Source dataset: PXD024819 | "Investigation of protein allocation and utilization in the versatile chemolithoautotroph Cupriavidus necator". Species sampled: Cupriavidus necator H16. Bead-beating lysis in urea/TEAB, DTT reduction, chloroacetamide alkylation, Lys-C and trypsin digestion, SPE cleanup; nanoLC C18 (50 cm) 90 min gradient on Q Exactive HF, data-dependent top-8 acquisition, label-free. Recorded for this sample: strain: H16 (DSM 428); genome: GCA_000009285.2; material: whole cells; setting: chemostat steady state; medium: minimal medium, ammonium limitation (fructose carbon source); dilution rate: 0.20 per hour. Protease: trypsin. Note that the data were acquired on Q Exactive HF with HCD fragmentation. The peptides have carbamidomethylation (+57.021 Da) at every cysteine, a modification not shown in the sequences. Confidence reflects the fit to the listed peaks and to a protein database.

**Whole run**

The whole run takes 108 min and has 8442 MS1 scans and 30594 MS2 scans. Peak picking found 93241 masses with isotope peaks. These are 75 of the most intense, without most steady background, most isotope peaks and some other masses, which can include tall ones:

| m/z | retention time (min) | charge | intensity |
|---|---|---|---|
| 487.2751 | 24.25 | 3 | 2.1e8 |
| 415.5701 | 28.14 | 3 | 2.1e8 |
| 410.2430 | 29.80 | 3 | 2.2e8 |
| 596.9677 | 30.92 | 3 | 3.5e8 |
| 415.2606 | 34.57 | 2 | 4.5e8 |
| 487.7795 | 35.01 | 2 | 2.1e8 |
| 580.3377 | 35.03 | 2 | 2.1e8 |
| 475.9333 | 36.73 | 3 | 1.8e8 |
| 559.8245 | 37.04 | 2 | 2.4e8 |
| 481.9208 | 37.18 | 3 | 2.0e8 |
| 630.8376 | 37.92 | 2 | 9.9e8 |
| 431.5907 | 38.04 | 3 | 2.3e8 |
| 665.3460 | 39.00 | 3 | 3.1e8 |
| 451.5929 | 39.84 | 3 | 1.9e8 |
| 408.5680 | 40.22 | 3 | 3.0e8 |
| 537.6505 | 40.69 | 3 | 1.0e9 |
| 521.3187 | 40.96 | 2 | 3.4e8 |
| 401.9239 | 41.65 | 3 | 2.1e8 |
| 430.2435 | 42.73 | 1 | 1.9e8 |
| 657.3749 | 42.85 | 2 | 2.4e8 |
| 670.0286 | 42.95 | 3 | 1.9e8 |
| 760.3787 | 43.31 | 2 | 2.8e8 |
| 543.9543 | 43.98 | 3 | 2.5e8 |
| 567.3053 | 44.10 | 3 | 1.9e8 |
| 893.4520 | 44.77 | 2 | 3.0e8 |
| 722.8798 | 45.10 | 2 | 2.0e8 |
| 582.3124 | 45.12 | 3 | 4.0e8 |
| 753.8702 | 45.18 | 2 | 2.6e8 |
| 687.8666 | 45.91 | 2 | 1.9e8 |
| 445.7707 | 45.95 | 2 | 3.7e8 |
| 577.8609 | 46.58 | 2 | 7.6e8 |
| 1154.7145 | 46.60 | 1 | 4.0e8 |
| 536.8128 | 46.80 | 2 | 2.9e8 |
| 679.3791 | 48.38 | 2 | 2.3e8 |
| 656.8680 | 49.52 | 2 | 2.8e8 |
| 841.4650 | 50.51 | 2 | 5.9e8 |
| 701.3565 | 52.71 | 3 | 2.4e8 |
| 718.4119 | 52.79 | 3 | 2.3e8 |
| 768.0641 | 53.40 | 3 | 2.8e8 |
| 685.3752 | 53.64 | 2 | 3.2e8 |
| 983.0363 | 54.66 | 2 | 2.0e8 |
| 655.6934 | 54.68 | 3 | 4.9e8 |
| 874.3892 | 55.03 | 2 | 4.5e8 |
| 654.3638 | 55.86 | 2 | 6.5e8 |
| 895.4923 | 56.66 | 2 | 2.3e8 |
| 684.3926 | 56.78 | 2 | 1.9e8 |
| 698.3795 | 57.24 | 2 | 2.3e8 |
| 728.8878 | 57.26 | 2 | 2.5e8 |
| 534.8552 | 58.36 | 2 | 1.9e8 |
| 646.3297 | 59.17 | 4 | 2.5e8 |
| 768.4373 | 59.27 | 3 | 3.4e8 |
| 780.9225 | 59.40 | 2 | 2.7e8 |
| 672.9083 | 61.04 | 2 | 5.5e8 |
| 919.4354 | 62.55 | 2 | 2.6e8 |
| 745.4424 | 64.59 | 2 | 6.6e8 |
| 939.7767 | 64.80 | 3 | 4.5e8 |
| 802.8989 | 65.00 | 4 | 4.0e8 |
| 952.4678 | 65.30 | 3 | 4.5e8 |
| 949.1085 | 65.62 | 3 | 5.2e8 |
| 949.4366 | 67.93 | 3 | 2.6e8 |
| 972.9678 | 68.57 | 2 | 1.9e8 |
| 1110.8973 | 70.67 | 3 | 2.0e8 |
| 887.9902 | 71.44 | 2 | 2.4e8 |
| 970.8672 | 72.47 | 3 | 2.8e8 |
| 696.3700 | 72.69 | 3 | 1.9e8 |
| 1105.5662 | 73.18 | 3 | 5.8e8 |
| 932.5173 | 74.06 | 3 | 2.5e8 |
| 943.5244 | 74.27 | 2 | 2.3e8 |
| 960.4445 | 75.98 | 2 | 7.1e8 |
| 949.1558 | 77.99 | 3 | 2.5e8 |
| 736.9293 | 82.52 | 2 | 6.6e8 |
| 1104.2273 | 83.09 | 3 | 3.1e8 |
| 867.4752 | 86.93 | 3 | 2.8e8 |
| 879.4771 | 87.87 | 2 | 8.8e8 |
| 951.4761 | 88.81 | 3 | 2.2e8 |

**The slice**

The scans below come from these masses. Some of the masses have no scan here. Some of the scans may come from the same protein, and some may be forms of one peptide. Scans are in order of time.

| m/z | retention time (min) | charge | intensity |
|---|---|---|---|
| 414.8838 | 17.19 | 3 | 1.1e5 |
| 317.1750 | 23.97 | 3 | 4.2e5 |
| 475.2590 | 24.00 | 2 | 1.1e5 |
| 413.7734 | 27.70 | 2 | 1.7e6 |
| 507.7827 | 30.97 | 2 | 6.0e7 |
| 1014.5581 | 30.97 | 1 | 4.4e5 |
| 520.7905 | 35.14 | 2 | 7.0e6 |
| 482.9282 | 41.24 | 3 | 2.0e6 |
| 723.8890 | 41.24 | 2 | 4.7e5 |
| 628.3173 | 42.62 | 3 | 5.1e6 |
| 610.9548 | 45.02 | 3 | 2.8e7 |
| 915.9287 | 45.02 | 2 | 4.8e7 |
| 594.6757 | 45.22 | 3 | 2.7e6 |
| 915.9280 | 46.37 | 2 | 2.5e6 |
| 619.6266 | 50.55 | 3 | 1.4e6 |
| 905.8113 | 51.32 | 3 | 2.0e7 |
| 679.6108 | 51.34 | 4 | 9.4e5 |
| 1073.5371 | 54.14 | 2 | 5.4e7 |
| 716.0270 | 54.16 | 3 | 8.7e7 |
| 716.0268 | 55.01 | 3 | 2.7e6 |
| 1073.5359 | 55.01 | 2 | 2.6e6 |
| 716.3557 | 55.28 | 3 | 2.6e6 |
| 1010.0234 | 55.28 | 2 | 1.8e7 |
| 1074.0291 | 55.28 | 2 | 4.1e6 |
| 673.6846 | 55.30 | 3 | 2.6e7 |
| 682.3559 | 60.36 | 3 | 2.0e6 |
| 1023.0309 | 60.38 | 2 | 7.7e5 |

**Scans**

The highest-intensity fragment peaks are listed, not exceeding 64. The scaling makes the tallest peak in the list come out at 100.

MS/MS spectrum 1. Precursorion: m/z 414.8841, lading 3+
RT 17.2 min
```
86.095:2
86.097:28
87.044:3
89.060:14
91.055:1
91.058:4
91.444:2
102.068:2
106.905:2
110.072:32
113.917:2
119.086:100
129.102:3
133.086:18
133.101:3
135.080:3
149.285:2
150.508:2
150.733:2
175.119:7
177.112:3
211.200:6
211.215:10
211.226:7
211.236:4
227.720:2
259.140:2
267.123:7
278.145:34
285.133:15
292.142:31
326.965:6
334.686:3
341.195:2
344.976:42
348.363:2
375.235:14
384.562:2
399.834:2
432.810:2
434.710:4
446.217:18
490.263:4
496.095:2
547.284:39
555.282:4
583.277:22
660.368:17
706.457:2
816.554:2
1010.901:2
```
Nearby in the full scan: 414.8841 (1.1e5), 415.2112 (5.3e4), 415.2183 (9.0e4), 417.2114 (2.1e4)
Candidate: RMTGHLGDVTR (confidence 99%)
Peak assignments: immonium L/I at 86.097; immonium H at 110.072; y1 at 175.119; y2-NH3 at 259.140; b5 2+ at 292.142; y3 at 375.235; b8 2+ at 434.710; b4 at 446.217; y4 at 490.263; y5 at 547.284; a5 at 555.282; b5 at 583.277; y6 at 660.368

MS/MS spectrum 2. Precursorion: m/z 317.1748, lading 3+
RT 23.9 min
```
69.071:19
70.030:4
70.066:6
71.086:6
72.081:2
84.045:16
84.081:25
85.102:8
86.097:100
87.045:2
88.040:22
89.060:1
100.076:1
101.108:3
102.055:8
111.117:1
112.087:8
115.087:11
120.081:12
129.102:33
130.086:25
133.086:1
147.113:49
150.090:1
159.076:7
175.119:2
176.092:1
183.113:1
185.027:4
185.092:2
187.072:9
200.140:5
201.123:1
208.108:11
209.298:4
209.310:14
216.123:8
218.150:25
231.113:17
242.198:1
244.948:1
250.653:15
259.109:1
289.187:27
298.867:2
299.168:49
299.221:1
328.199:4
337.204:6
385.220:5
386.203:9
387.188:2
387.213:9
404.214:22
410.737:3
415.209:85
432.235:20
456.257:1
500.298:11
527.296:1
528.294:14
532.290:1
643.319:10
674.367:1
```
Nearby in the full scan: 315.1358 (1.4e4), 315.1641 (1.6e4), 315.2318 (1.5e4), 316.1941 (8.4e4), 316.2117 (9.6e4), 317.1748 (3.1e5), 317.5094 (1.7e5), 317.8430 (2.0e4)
Candidate: EFRIDAAK (confidence 99%)
Peak assignments: immonium E-H2O at 84.045; immonium K-NH3 at 84.081; immonium L/I at 86.097; immonium D at 88.040; immonium K at 101.108; a1 at 102.055; immonium R-NH3 at 112.087; immonium F at 120.081; y1-H2O at 129.102; y1-NH3 at 130.086; y1 at 147.113; internal-DA-CO at 159.076; internal-DA at 187.072; y2-H2O at 200.140; y2-NH3 at 201.123; b3-H2O 2+ at 208.108; y2 at 218.150; b2-H2O at 259.109; y3 at 289.187; y6-H2O 2+ at 328.199; y6 2+ at 337.204; internal-RID at 385.220; y4-H2O at 386.203; y4-NH3 at 387.188; y4 at 404.214; y7 2+ at 410.737; b3-H2O at 415.209; internal-RIDA at 456.257; b4-H2O at 528.294; internal-FRID at 532.290; b5-H2O at 643.319

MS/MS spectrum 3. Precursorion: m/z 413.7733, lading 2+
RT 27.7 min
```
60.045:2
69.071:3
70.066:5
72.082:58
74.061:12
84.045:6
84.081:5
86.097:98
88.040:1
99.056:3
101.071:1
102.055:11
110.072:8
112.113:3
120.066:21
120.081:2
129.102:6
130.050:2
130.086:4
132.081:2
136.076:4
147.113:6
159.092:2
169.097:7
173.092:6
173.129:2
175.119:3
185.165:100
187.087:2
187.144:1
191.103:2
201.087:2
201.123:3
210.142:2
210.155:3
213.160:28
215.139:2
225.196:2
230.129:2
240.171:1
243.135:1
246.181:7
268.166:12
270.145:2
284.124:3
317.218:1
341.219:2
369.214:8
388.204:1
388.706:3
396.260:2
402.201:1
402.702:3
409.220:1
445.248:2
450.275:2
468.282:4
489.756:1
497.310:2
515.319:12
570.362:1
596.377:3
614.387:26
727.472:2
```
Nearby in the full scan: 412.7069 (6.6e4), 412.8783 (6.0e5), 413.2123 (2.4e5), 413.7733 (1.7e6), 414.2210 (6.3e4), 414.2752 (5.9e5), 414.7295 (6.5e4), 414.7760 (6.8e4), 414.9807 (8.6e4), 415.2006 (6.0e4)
Candidate: VIVTPAVK (confidence 99%)
Peak assignments: immonium P at 70.066; immonium V at 72.082; immonium T at 74.061; immonium K-NH3 at 84.081; immonium L/I at 86.097; y1-H2O at 129.102; y1-NH3 at 130.086; y1 at 147.113; internal-PA at 169.097; internal-VT-CO at 173.129; a2 at 185.165; internal-VT at 201.123; b2 at 213.160; y2 at 246.181; internal-PAV at 268.166; internal-TPA at 270.145; y3 at 317.218; internal-VTPA at 369.214; y4-H2O at 396.260; y5-H2O at 497.310; y5 at 515.319; y6-H2O at 596.377; y6 at 614.387; y7 at 727.472

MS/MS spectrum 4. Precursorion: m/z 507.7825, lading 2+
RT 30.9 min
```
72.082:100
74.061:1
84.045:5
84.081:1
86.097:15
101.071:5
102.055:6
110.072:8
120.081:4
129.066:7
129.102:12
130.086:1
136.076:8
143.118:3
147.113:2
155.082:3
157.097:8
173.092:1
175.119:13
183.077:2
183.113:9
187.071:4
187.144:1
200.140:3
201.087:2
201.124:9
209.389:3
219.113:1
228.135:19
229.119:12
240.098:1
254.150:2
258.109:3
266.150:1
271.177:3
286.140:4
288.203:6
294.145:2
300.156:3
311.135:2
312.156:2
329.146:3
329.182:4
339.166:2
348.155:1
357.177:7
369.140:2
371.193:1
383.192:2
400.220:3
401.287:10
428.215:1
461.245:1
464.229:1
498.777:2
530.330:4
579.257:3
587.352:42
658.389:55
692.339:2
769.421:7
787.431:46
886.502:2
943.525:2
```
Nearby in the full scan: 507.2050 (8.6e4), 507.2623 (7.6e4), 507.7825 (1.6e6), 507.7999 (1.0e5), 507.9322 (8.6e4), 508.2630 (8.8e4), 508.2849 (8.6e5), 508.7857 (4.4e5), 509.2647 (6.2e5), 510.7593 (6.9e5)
Candidate: AGVEAGEIIR (confidence 99%)
Peak assignments: immonium V at 72.082; immonium E-H2O at 84.045; immonium L/I at 86.097; a2 at 101.071; immonium E at 102.055; b2 at 129.066; internal-GV-CO at 129.102; internal-GV at 157.097; internal-EA-CO at 173.092; y1 at 175.119; internal-EA-H2O at 183.077; internal-GE at 187.071; a3 at 200.140; internal-EA at 201.087; internal-VE-CO at 201.124; b3 at 228.135; internal-VE at 229.119; internal-EAG-H2O at 240.098; internal-EAG at 258.109; y2-NH3 at 271.177; internal-GVE at 286.140; y2 at 288.203; internal-VEA at 300.156; a4 at 329.182; b4-H2O at 339.166; b4 at 357.177; internal-AGEI at 371.193; a5 at 400.220; y3 at 401.287; b5 at 428.215; parent-H2O 2+ at 498.777; y4 at 530.330; y5 at 587.352; y6 at 658.389; y7-H2O at 769.421; y7 at 787.431; y8 at 886.502; y9 at 943.525

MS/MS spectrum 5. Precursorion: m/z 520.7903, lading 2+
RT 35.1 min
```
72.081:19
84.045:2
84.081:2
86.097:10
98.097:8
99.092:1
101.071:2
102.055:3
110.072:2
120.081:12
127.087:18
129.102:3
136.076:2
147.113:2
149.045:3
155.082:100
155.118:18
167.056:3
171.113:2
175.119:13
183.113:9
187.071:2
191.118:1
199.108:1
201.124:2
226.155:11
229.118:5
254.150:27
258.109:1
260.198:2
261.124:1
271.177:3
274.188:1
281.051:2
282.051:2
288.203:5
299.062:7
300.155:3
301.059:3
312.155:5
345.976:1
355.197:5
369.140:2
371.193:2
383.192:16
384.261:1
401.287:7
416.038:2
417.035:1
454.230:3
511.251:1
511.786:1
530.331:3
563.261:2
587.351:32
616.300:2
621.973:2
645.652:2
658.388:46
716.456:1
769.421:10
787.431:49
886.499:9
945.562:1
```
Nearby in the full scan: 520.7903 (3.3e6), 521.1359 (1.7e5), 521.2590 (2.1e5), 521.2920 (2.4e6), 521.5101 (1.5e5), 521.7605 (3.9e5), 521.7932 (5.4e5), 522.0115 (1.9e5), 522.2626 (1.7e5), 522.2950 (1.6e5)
Compared with scan 4, the neutral mass is about 26.02 Da heavier. The peaks in common include that scan's y1, y2, y3, y4, y5, y6, y7 and y8. Shifted by that mass: scan 4's b2 to 155.082, b3 to 254.150, b4 to 383.192, b5 to 454.230.
Candidate: [+26.0157]-AGVEAGEIIR (confidence 90%)
Peak assignments: immonium V at 72.081; immonium E-H2O at 84.045; immonium L/I at 86.097; immonium E at 102.055; a2 at 127.087; b2 at 155.082; y1 at 175.119; internal-GE at 187.071; internal-VE-CO at 201.124; a3 at 226.155; internal-VE at 229.118; b3 at 254.150; internal-EAG at 258.109; y2-NH3 at 271.177; y2 at 288.203; internal-VEA at 300.155; a4 at 355.197; internal-AGEI at 371.193; b4 at 383.192; y3-NH3 at 384.261; y3 at 401.287; b5 at 454.230; b6 at 511.251; parent-H2O 2+ at 511.786; y4 at 530.331; y5 at 587.351; y6 at 658.388; y7-H2O at 769.421; y7 at 787.431; y8 at 886.499

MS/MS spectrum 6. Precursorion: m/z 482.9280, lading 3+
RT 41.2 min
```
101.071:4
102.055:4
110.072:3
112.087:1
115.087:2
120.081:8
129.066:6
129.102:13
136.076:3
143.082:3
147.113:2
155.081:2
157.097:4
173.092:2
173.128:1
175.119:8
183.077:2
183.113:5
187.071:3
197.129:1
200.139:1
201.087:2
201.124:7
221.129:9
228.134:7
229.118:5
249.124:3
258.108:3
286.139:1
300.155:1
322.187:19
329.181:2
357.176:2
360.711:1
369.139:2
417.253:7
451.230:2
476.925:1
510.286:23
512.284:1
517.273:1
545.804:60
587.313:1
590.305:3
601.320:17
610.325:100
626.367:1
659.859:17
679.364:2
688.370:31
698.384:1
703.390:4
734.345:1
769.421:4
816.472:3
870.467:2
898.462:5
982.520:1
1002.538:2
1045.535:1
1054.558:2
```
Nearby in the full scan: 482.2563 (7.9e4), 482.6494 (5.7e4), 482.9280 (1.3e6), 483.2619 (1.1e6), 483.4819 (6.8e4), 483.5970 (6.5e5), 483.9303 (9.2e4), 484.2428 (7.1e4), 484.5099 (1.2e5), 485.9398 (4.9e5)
Against scan 4, this peptide measures about 432.21 Da heavier. Recurring here: that scan's b2, b3, b4 and y1.
Candidate: AGVEAGEIIREFR (confidence 99%)
Peak assignments: a2 at 101.071; immonium E at 102.055; immonium R-NH3 at 112.087; immonium F at 120.081; b2 at 129.066; internal-GV-CO at 129.102; internal-GV at 157.097; internal-EA-CO at 173.092; y1 at 175.119; internal-EA-H2O at 183.077; internal-GE at 187.071; a3 at 200.139; internal-EA at 201.087; internal-VE-CO at 201.124; b3 at 228.134; internal-VE at 229.118; internal-EAG at 258.108; internal-GVE at 286.139; internal-VEA at 300.155; y2 at 322.187; a4 at 329.181; b4 at 357.176; y5 2+ at 360.711; y6 2+ at 417.253; y3 at 451.230; parent-H2O 3+ at 476.925; y8 2+ at 510.286; y9 2+ at 545.804; y4-NH3 at 590.305; y10-H2O 2+ at 601.320; y10 2+ at 610.325; y11 2+ at 659.859; y12-H2O 2+ at 679.364; y12 2+ at 688.370; y5-NH3 at 703.390; y6-NH3 at 816.472; y8-NH3 at 1002.538

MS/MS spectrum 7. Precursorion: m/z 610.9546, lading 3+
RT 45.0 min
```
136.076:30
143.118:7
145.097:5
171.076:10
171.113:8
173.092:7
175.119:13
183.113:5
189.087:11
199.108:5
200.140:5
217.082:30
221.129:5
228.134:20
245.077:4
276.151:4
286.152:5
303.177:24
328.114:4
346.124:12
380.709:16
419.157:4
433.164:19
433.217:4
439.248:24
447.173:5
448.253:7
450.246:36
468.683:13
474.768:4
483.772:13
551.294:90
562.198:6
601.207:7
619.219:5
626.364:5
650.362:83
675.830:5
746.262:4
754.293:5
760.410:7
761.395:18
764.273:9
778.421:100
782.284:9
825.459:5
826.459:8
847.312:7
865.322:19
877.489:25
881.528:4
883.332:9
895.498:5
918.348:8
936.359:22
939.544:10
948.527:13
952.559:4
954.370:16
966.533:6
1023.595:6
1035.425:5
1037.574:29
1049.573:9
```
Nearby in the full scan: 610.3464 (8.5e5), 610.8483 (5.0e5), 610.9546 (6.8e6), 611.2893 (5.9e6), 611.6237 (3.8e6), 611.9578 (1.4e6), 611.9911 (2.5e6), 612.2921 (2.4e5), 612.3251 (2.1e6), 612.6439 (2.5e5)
Candidate: TDETDGYTAVQVTFGAR (confidence 99%)
Peak assignments: immonium Y at 136.076; internal-AV-CO at 143.118; internal-TA-CO at 145.097; internal-AV at 171.113; internal-TA at 173.092; y1 at 175.119; a2 at 189.087; internal-VQ-CO at 200.140; b2 at 217.082; internal-VQ at 228.134; internal-DE at 245.077; y5 2+ at 276.151; y3-NH3 at 286.152; y3 at 303.177; b3-H2O at 328.114; b3 at 346.124; y7-H2O 2+ at 380.709; y4-NH3 at 433.217; y8 2+ at 439.248; b4 at 447.173; y4 at 450.246; y9 2+ at 474.768; y5 at 551.294; b5 at 562.198; b6-H2O at 601.207; b6 at 619.219; y6 at 650.362; a7 at 754.293; y7-H2O at 760.410; y7-NH3 at 761.395; b7-H2O at 764.273; y7 at 778.421; b7 at 782.284; b8-H2O at 865.322; y8 at 877.489; b8 at 883.332; b9-H2O at 936.359; y9 at 948.527; b9 at 954.370; b10-H2O at 1035.425; y10 at 1049.573

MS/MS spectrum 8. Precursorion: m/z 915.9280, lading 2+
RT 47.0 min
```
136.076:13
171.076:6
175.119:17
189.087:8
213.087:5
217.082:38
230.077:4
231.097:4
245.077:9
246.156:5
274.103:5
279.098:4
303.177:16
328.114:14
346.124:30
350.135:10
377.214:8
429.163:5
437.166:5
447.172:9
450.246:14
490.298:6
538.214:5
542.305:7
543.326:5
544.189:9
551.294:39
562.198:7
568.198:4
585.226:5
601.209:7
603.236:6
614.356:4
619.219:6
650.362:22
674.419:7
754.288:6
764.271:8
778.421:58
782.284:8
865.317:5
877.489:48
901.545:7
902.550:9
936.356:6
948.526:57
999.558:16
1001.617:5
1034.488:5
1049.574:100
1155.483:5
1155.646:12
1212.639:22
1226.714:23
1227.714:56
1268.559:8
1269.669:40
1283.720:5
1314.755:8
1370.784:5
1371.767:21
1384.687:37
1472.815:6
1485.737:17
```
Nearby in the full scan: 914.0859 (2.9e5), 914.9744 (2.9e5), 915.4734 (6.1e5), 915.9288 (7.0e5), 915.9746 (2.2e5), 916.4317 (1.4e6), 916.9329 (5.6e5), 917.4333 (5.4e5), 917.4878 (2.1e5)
Same neutral mass as scan 7, in a different charge state, but 2 min later. Recurring here: scan 7's y3, y4, y5, y6, y7, y8, y9 and y10.
Candidate: TDETDGYTAVQVTFGAR (confidence 99%)
Peak assignments: immonium Y at 136.076; y1 at 175.119; a2 at 189.087; internal-ET-H2O at 213.087; b2 at 217.082; internal-ET at 231.097; internal-DE at 245.077; y2 at 246.156; internal-TDG at 274.103; y3 at 303.177; b3-H2O at 328.114; b3 at 346.124; b4-H2O at 429.163; internal-TDGY at 437.166; b4 at 447.172; y4 at 450.246; b5-H2O at 544.189; y5 at 551.294; b5 at 562.198; b6-H2O at 601.209; b6 at 619.219; y6 at 650.362; a7 at 754.288; b7-H2O at 764.271; y7 at 778.421; b7 at 782.284; b8-H2O at 865.317; y8 at 877.489; b9-H2O at 936.356; y9 at 948.526; y10 at 1049.574; y11 at 1212.639; y12 at 1269.669; y13 at 1384.687; y14 at 1485.737
Probable co-eluting peptide: GANDTGSPEVQVALLTTR, charge 2, m/z 914.97; its peaks: y3 at 377.214; y4 at 490.298; b7 at 603.236; y6 at 674.419; y8 at 901.545; y11 at 1226.714

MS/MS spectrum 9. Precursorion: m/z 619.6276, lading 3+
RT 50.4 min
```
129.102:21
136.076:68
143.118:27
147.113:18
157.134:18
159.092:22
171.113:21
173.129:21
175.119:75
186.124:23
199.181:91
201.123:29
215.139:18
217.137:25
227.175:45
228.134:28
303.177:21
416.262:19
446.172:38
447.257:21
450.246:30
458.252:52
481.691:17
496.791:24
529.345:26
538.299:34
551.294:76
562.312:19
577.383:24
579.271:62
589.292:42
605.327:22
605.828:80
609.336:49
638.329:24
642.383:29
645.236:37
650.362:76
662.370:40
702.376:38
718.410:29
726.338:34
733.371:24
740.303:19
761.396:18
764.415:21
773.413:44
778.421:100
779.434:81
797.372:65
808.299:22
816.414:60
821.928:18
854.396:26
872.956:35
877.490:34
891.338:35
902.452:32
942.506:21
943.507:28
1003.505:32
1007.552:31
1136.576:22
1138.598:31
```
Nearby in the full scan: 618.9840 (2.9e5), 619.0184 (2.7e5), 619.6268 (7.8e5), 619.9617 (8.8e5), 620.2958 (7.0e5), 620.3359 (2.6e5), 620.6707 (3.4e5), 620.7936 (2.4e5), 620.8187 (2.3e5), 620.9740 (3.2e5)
Compared with scan 7, this peptide measures about 26.02 Da heavier. The peaks in common include scan 7's y1, y3, y4, y5, y6, y7 and y8. Moved by the same mass: that scan's b6 to 645.236, b7 to 808.299.
Candidate: [+26.0157]-TDETDGYTAVQVTFGAR (confidence 80%)
Peak assignments: immonium Y at 136.076; y1 at 175.119; y3 at 303.177; y4 at 450.246; y5 at 551.294; b6 at 645.236; y6 at 650.362; y7-NH3 at 761.396; y7 at 778.421; b7 at 808.299; y8 at 877.490; b8-H2O at 891.338

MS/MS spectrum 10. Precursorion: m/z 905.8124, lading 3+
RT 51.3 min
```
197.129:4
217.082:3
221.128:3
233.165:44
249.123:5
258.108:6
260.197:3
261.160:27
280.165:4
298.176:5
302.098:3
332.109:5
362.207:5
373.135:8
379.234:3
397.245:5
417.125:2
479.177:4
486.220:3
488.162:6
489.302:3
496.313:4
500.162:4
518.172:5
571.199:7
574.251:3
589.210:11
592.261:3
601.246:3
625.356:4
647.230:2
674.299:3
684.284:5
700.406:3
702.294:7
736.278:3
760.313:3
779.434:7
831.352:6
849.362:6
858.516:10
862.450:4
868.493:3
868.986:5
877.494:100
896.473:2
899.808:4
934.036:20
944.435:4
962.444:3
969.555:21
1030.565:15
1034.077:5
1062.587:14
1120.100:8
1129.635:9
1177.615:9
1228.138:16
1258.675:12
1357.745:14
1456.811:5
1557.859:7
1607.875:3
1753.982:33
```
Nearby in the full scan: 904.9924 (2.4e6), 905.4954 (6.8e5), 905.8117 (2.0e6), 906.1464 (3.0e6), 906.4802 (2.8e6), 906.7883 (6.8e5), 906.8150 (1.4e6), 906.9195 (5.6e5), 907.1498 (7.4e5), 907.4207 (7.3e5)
Candidate: IFTDDGEAIPVTVVEVGDNRVTQIK (confidence 99%)
Peak assignments: internal-PV at 197.129; internal-TD at 217.082; internal-FT-CO at 221.128; a2 at 233.165; internal-FT at 249.123; internal-GEA at 258.108; y2 at 260.197; b2 at 261.160; internal-PVT-H2O at 280.165; internal-PVT at 298.176; internal-DGE at 302.098; internal-TDD at 332.109; b3 at 362.207; internal-DGEA at 373.135; internal-PVTV at 397.245; internal-DDGE at 417.125; internal-FTDD at 479.177; y4 at 489.302; internal-PVTVV at 496.313; b5-H2O at 574.251; b5 at 592.261; internal-PVTVVE at 625.356; b7-H2O at 760.313; y14 2+ at 779.434; b8-H2O at 831.352; b8 at 849.362; y7 at 858.516; y16-H2O 2+ at 868.493; y16-NH3 2+ at 868.986; y16 2+ at 877.494; parent-H2O 3+ at 899.808; y17 2+ at 934.036; b9-H2O at 944.435; b9 at 962.444; y18 2+ at 969.555; y9 at 1030.565; y19 2+ at 1034.077; y20 2+ at 1062.587; y21 2+ at 1120.100; y10 at 1129.635; y22 2+ at 1177.615; y23 2+ at 1228.138; y11 at 1258.675; y12 at 1357.745; y13 at 1456.811; y14 at 1557.859; y16 at 1753.982

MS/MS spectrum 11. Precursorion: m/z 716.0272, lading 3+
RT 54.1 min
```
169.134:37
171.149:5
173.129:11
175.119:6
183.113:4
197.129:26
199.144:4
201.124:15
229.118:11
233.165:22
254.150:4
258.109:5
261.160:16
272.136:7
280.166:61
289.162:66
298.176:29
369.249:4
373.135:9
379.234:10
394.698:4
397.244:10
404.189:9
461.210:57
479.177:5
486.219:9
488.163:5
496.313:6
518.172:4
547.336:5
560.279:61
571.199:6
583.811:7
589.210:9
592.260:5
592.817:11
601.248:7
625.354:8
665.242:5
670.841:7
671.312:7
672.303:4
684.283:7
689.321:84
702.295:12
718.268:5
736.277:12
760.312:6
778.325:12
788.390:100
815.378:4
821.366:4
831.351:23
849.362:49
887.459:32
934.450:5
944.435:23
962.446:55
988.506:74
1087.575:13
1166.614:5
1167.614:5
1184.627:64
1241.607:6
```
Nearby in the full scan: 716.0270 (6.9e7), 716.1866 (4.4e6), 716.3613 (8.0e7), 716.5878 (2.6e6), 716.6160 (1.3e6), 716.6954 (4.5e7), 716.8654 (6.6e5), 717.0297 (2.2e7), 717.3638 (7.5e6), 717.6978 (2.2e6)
Relative to scan 10, the neutral mass is about 569.36 Da lighter. Shared peaks include that scan's b2, b5, b8 and b9. Moved by the same mass: that scan's y7 to 289.162 (y2 here), y9 to 461.210 (y4 here), y10 to 560.279 (y5 here), y11 to 689.321 (y6 here), y12 to 788.390 (y7 here).
Candidate: IFTDDGEAIPVTVVEVGDNR (confidence 99%)
Peak assignments: internal-PV-CO at 169.134; internal-VV-CO at 171.149; internal-VT-CO at 173.129; y1 at 175.119; internal-VT-H2O at 183.113; internal-PV at 197.129; internal-VV at 199.144; internal-VT at 201.124; internal-VE at 229.118; a2 at 233.165; internal-GEA at 258.109; b2 at 261.160; y2-NH3 at 272.136; internal-PVT-H2O at 280.166; y2 at 289.162; internal-PVT at 298.176; internal-DGEA at 373.135; y7 2+ at 394.698; internal-PVTV at 397.244; y3 at 404.189; y4 at 461.210; internal-FTDD at 479.177; internal-PVTVV at 496.313; y5 at 560.279; y11-H2O 2+ at 583.811; b5 at 592.260; y11 2+ at 592.817; internal-PVTVVE at 625.354; y6-H2O at 671.312; y6 at 689.321; b7-H2O at 760.312; b7 at 778.325; y7 at 788.390; a8 at 821.366; b8-H2O at 831.351; b8 at 849.362; y8 at 887.459; y18-H2O 2+ at 934.450; b9-H2O at 944.435; b9 at 962.446; y9 at 988.506; y10 at 1087.575; y11-H2O at 1166.614; y11-H2O isotope at 1167.614; y11 at 1184.627; b12-H2O at 1241.607

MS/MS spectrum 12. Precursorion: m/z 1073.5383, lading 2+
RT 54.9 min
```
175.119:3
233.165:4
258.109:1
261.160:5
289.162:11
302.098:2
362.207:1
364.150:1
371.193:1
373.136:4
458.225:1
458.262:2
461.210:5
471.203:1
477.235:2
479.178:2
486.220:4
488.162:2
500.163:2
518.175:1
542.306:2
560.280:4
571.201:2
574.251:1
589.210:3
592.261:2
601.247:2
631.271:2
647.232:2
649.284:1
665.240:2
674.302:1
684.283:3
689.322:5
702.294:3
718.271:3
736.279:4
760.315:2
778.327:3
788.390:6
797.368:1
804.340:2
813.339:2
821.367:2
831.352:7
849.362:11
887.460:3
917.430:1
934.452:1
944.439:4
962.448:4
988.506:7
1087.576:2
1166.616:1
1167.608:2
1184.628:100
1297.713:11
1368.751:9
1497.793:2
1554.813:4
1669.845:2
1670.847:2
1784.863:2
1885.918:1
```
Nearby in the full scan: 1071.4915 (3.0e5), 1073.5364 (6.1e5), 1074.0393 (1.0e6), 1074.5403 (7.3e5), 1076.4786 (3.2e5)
Same neutral mass as scan 11, in a different charge state. Recurring here: scan 11's y4, y5, y6, y7, y8, y9, y10 and y11.
Candidate: IFTDDGEAIPVTVVEVGDNR (confidence 99%)
Peak assignments: y1 at 175.119; a2 at 233.165; internal-GEA at 258.109; b2 at 261.160; y2 at 289.162; internal-DGE at 302.098; b3 at 362.207; internal-FTD at 364.150; internal-GEAI at 371.193; internal-DGEA at 373.136; y4 at 461.210; b4 at 477.235; internal-FTDD at 479.178; y5 at 560.280; b5-H2O at 574.251; b5 at 592.261; b6-H2O at 631.271; b6 at 649.284; y6 at 689.322; b7-H2O at 760.315; b7 at 778.327; y7 at 788.390; a8 at 821.367; b8-H2O at 831.352; b8 at 849.362; y8 at 887.460; y18-H2O 2+ at 934.452; b9-H2O at 944.439; b9 at 962.448; y9 at 988.506; y10 at 1087.576; y11-H2O at 1166.616; y11-NH3 at 1167.608; y11 at 1184.628; y12 at 1297.713; y13 at 1368.751; y14 at 1497.793; y15 at 1554.813; y16 at 1669.845; y16 isotope at 1670.847; y17 at 1784.863; y18 at 1885.918

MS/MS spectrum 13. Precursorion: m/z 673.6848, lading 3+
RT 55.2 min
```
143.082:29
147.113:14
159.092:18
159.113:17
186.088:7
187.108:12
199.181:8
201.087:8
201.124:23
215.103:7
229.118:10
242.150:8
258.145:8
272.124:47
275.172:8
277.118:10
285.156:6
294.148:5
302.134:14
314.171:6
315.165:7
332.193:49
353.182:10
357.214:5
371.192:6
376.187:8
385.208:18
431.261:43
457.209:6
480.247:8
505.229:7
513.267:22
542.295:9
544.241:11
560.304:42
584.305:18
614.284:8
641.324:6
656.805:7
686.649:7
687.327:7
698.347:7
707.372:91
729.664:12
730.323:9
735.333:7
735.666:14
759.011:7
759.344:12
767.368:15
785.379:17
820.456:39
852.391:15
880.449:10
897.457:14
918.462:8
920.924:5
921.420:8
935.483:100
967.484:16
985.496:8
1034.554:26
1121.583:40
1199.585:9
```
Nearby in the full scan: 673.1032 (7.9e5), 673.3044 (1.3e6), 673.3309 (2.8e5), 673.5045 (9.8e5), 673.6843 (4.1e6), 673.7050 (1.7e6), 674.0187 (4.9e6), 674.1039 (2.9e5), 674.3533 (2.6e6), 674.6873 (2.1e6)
Candidate: AAELQAGGSLSVDLFEVGQK (confidence 99%)
Peak assignments: b2 at 143.082; y1 at 147.113; internal-SV-CO at 159.113; internal-GQ at 186.088; internal-SV at 187.108; internal-AE at 201.087; internal-SL at 201.124; internal-VD at 215.103; internal-DL at 229.118; internal-LQ at 242.150; y2-NH3 at 258.145; b3 at 272.124; y2 at 275.172; internal-FE at 277.118; internal-VGQ at 285.156; internal-SVD at 302.134; internal-AEL at 314.171; y3-NH3 at 315.165; y3 at 332.193; internal-ELQ-H2O at 353.182; a4 at 357.214; internal-ELQ at 371.192; internal-DLF at 376.187; b4 at 385.208; y4 at 431.261; internal-DLFE at 505.229; b5 at 513.267; y5-H2O at 542.295; y5 at 560.304; b6 at 584.305; b7 at 641.324; b8 at 698.347; y6 at 707.372; b9-H2O at 767.368; b9 at 785.379; y7 at 820.456; b10-H2O at 880.449; y8-NH3 at 918.462; y8 at 935.483; b11-H2O at 967.484; b11 at 985.496; y9 at 1034.554; y10 at 1121.583; b13 at 1199.585

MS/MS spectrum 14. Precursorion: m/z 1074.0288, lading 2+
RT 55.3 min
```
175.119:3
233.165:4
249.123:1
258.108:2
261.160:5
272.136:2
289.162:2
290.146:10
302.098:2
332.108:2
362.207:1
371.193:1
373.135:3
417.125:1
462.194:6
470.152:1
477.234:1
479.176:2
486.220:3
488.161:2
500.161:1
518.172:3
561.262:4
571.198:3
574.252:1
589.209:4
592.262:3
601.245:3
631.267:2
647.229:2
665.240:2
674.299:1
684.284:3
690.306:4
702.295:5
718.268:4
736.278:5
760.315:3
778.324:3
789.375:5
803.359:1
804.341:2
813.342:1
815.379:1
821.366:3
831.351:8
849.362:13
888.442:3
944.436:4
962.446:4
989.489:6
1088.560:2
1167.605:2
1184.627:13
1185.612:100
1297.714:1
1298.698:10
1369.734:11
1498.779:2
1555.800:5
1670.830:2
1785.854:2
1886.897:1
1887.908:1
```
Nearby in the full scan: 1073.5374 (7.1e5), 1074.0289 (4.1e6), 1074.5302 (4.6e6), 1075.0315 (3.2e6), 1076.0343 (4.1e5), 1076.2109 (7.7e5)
Compared with scan 12, the neutral mass is about 0.98 Da heavier. The peaks in common include that scan's b2, b3, b4, b5, b7, b8, b9 and y1. Moved by the same mass: that scan's y2 to 290.146, y4 to 462.194, y5 to 561.262, y6 to 690.306, y7 to 789.375.
Candidate: IFTDDGEAIPVTVVEVGDN[+0.9840]R (confidence 95%)
Peak assignments: y1 at 175.119; a2 at 233.165; internal-FT at 249.123; internal-GEA at 258.108; b2 at 261.160; y2-H2O at 272.136; y2 at 290.146; internal-DGE at 302.098; internal-TDD at 332.108; b3 at 362.207; internal-GEAI at 371.193; internal-DGEA at 373.135; internal-DDGE at 417.125; y4 at 462.194; b4 at 477.234; internal-FTDD at 479.176; y5 at 561.262; b5-H2O at 574.252; b5 at 592.262; b6-H2O at 631.267; y6 at 690.306; b7-H2O at 760.315; b7 at 778.324; y7 at 789.375; a8 at 821.366; b8-H2O at 831.351; b8 at 849.362; y8 at 888.442; b9-H2O at 944.436; b9 at 962.446; y9 at 989.489; y10 at 1088.560; y11-H2O at 1167.605; y11 at 1185.612; y12 at 1298.698; y13 at 1369.734; y14 at 1498.779; y15 at 1555.800; y16 at 1670.830; y17 at 1785.854; y18 at 1886.897; y18 isotope at 1887.908

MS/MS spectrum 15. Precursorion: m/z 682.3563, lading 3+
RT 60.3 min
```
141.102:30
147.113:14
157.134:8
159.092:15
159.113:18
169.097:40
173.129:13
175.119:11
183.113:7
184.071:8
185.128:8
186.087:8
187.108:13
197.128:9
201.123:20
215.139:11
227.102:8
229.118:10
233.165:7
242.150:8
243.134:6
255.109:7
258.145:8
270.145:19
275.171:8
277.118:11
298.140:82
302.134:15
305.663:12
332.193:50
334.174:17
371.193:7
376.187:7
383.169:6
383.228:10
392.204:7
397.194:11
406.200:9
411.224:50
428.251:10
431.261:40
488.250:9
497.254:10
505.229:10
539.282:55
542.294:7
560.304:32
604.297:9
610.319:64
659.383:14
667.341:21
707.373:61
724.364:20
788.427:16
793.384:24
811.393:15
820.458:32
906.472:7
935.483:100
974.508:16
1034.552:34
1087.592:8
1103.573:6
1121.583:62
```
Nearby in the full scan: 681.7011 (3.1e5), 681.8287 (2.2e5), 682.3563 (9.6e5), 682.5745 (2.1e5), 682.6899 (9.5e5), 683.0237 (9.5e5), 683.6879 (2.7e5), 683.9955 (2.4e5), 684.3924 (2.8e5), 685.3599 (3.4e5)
Compared with scan 13, this peptide measures about 26.01 Da heavier. Shared peaks include scan 13's y3, y4, y5, y6, y7, y8, y9 and y10. Moved by the same mass: scan 13's b2 to 169.097, b3 to 298.140, b4 to 411.224, b5 to 539.282, b6 to 610.319.
Candidate: [+26.0157]-AAELQAGGSLSVDLFEVGQK (confidence 90%)
Peak assignments: a2 at 141.102; y1 at 147.113; internal-SV-CO at 159.113; b2 at 169.097; internal-SL-CO at 173.129; internal-SL-H2O at 183.113; internal-GQ at 186.087; internal-SV at 187.108; internal-SL at 201.123; internal-EL-CO at 215.139; internal-DL at 229.118; internal-LQ at 242.150; internal-EL at 243.134; y2-NH3 at 258.145; a3 at 270.145; y2 at 275.171; internal-FE at 277.118; b3 at 298.140; internal-SVD at 302.134; y3 at 332.193; internal-ELQ at 371.193; internal-DLF at 376.187; a4 at 383.228; b4 at 411.224; y4 at 431.261; internal-DLFE at 505.229; b5 at 539.282; y5-H2O at 542.294; y5 at 560.304; b6 at 610.319; b7 at 667.341; y6 at 707.373; b8 at 724.364; b9-H2O at 793.384; b9 at 811.393; y7 at 820.458; b10-H2O at 906.472; y8 at 935.483; y19 2+ at 974.508; y9 at 1034.552; y10-H2O at 1103.573; y10 at 1121.583

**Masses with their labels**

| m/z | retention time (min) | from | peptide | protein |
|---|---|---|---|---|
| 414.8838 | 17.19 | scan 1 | RMTGHLGDVTR | rplC |
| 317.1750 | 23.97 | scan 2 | EFRIDAAK | rplC |
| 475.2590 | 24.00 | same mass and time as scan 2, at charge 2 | EFRIDAAK | rplC |
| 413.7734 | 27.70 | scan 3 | VIVTPAVK | rplC |
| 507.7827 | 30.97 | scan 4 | AGVEAGEIIR | rplC |
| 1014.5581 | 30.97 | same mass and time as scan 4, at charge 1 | AGVEAGEIIR | rplC |
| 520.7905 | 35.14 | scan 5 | [+26.0157]-AGVEAGEIIR | rplC |
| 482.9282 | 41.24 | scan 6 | AGVEAGEIIREFR | rplC |
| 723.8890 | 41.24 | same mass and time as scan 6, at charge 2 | AGVEAGEIIREFR | rplC |
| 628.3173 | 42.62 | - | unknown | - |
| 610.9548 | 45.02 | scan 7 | TDETDGYTAVQVTFGAR | rplC |
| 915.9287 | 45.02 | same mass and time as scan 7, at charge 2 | TDETDGYTAVQVTFGAR | rplC |
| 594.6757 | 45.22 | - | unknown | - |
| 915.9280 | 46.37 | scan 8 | TDETDGYTAVQVTFGAR | rplC |
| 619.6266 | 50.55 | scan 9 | [+26.0157]-TDETDGYTAVQVTFGAR (uncertain) | rplC, if the peptide is right |
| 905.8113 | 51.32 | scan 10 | IFTDDGEAIPVTVVEVGDNRVTQIK | rplC |
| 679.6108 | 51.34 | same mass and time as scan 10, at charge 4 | IFTDDGEAIPVTVVEVGDNRVTQIK | rplC |
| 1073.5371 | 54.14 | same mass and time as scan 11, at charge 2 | IFTDDGEAIPVTVVEVGDNR | rplC |
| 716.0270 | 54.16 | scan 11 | IFTDDGEAIPVTVVEVGDNR | rplC |
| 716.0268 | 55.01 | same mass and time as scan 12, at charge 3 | IFTDDGEAIPVTVVEVGDNR | rplC |
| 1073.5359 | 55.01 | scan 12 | IFTDDGEAIPVTVVEVGDNR | rplC |
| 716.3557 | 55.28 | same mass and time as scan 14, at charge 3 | IFTDDGEAIPVTVVEVGDN[+0.9840]R | rplC |
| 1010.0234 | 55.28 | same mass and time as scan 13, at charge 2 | AAELQAGGSLSVDLFEVGQK | rplC |
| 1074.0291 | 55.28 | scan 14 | IFTDDGEAIPVTVVEVGDN[+0.9840]R | rplC |
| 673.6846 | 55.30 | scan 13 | AAELQAGGSLSVDLFEVGQK | rplC |
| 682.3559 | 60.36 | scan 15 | [+26.0157]-AAELQAGGSLSVDLFEVGQK | rplC |
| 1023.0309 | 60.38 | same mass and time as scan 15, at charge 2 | [+26.0157]-AAELQAGGSLSVDLFEVGQK | rplC |

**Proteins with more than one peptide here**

- Scans 1, 2, 3, 4, 5, 6, 7, 8, 10, 11, 12, 13, 14 and 15: 9 peptides of Large ribosomal subunit protein uL3 (rplC, Q0K619). These scans cover residues 15-56, 72-109, 163-173 and 204-211 of its 216 residues. Scan 9 may belong here too.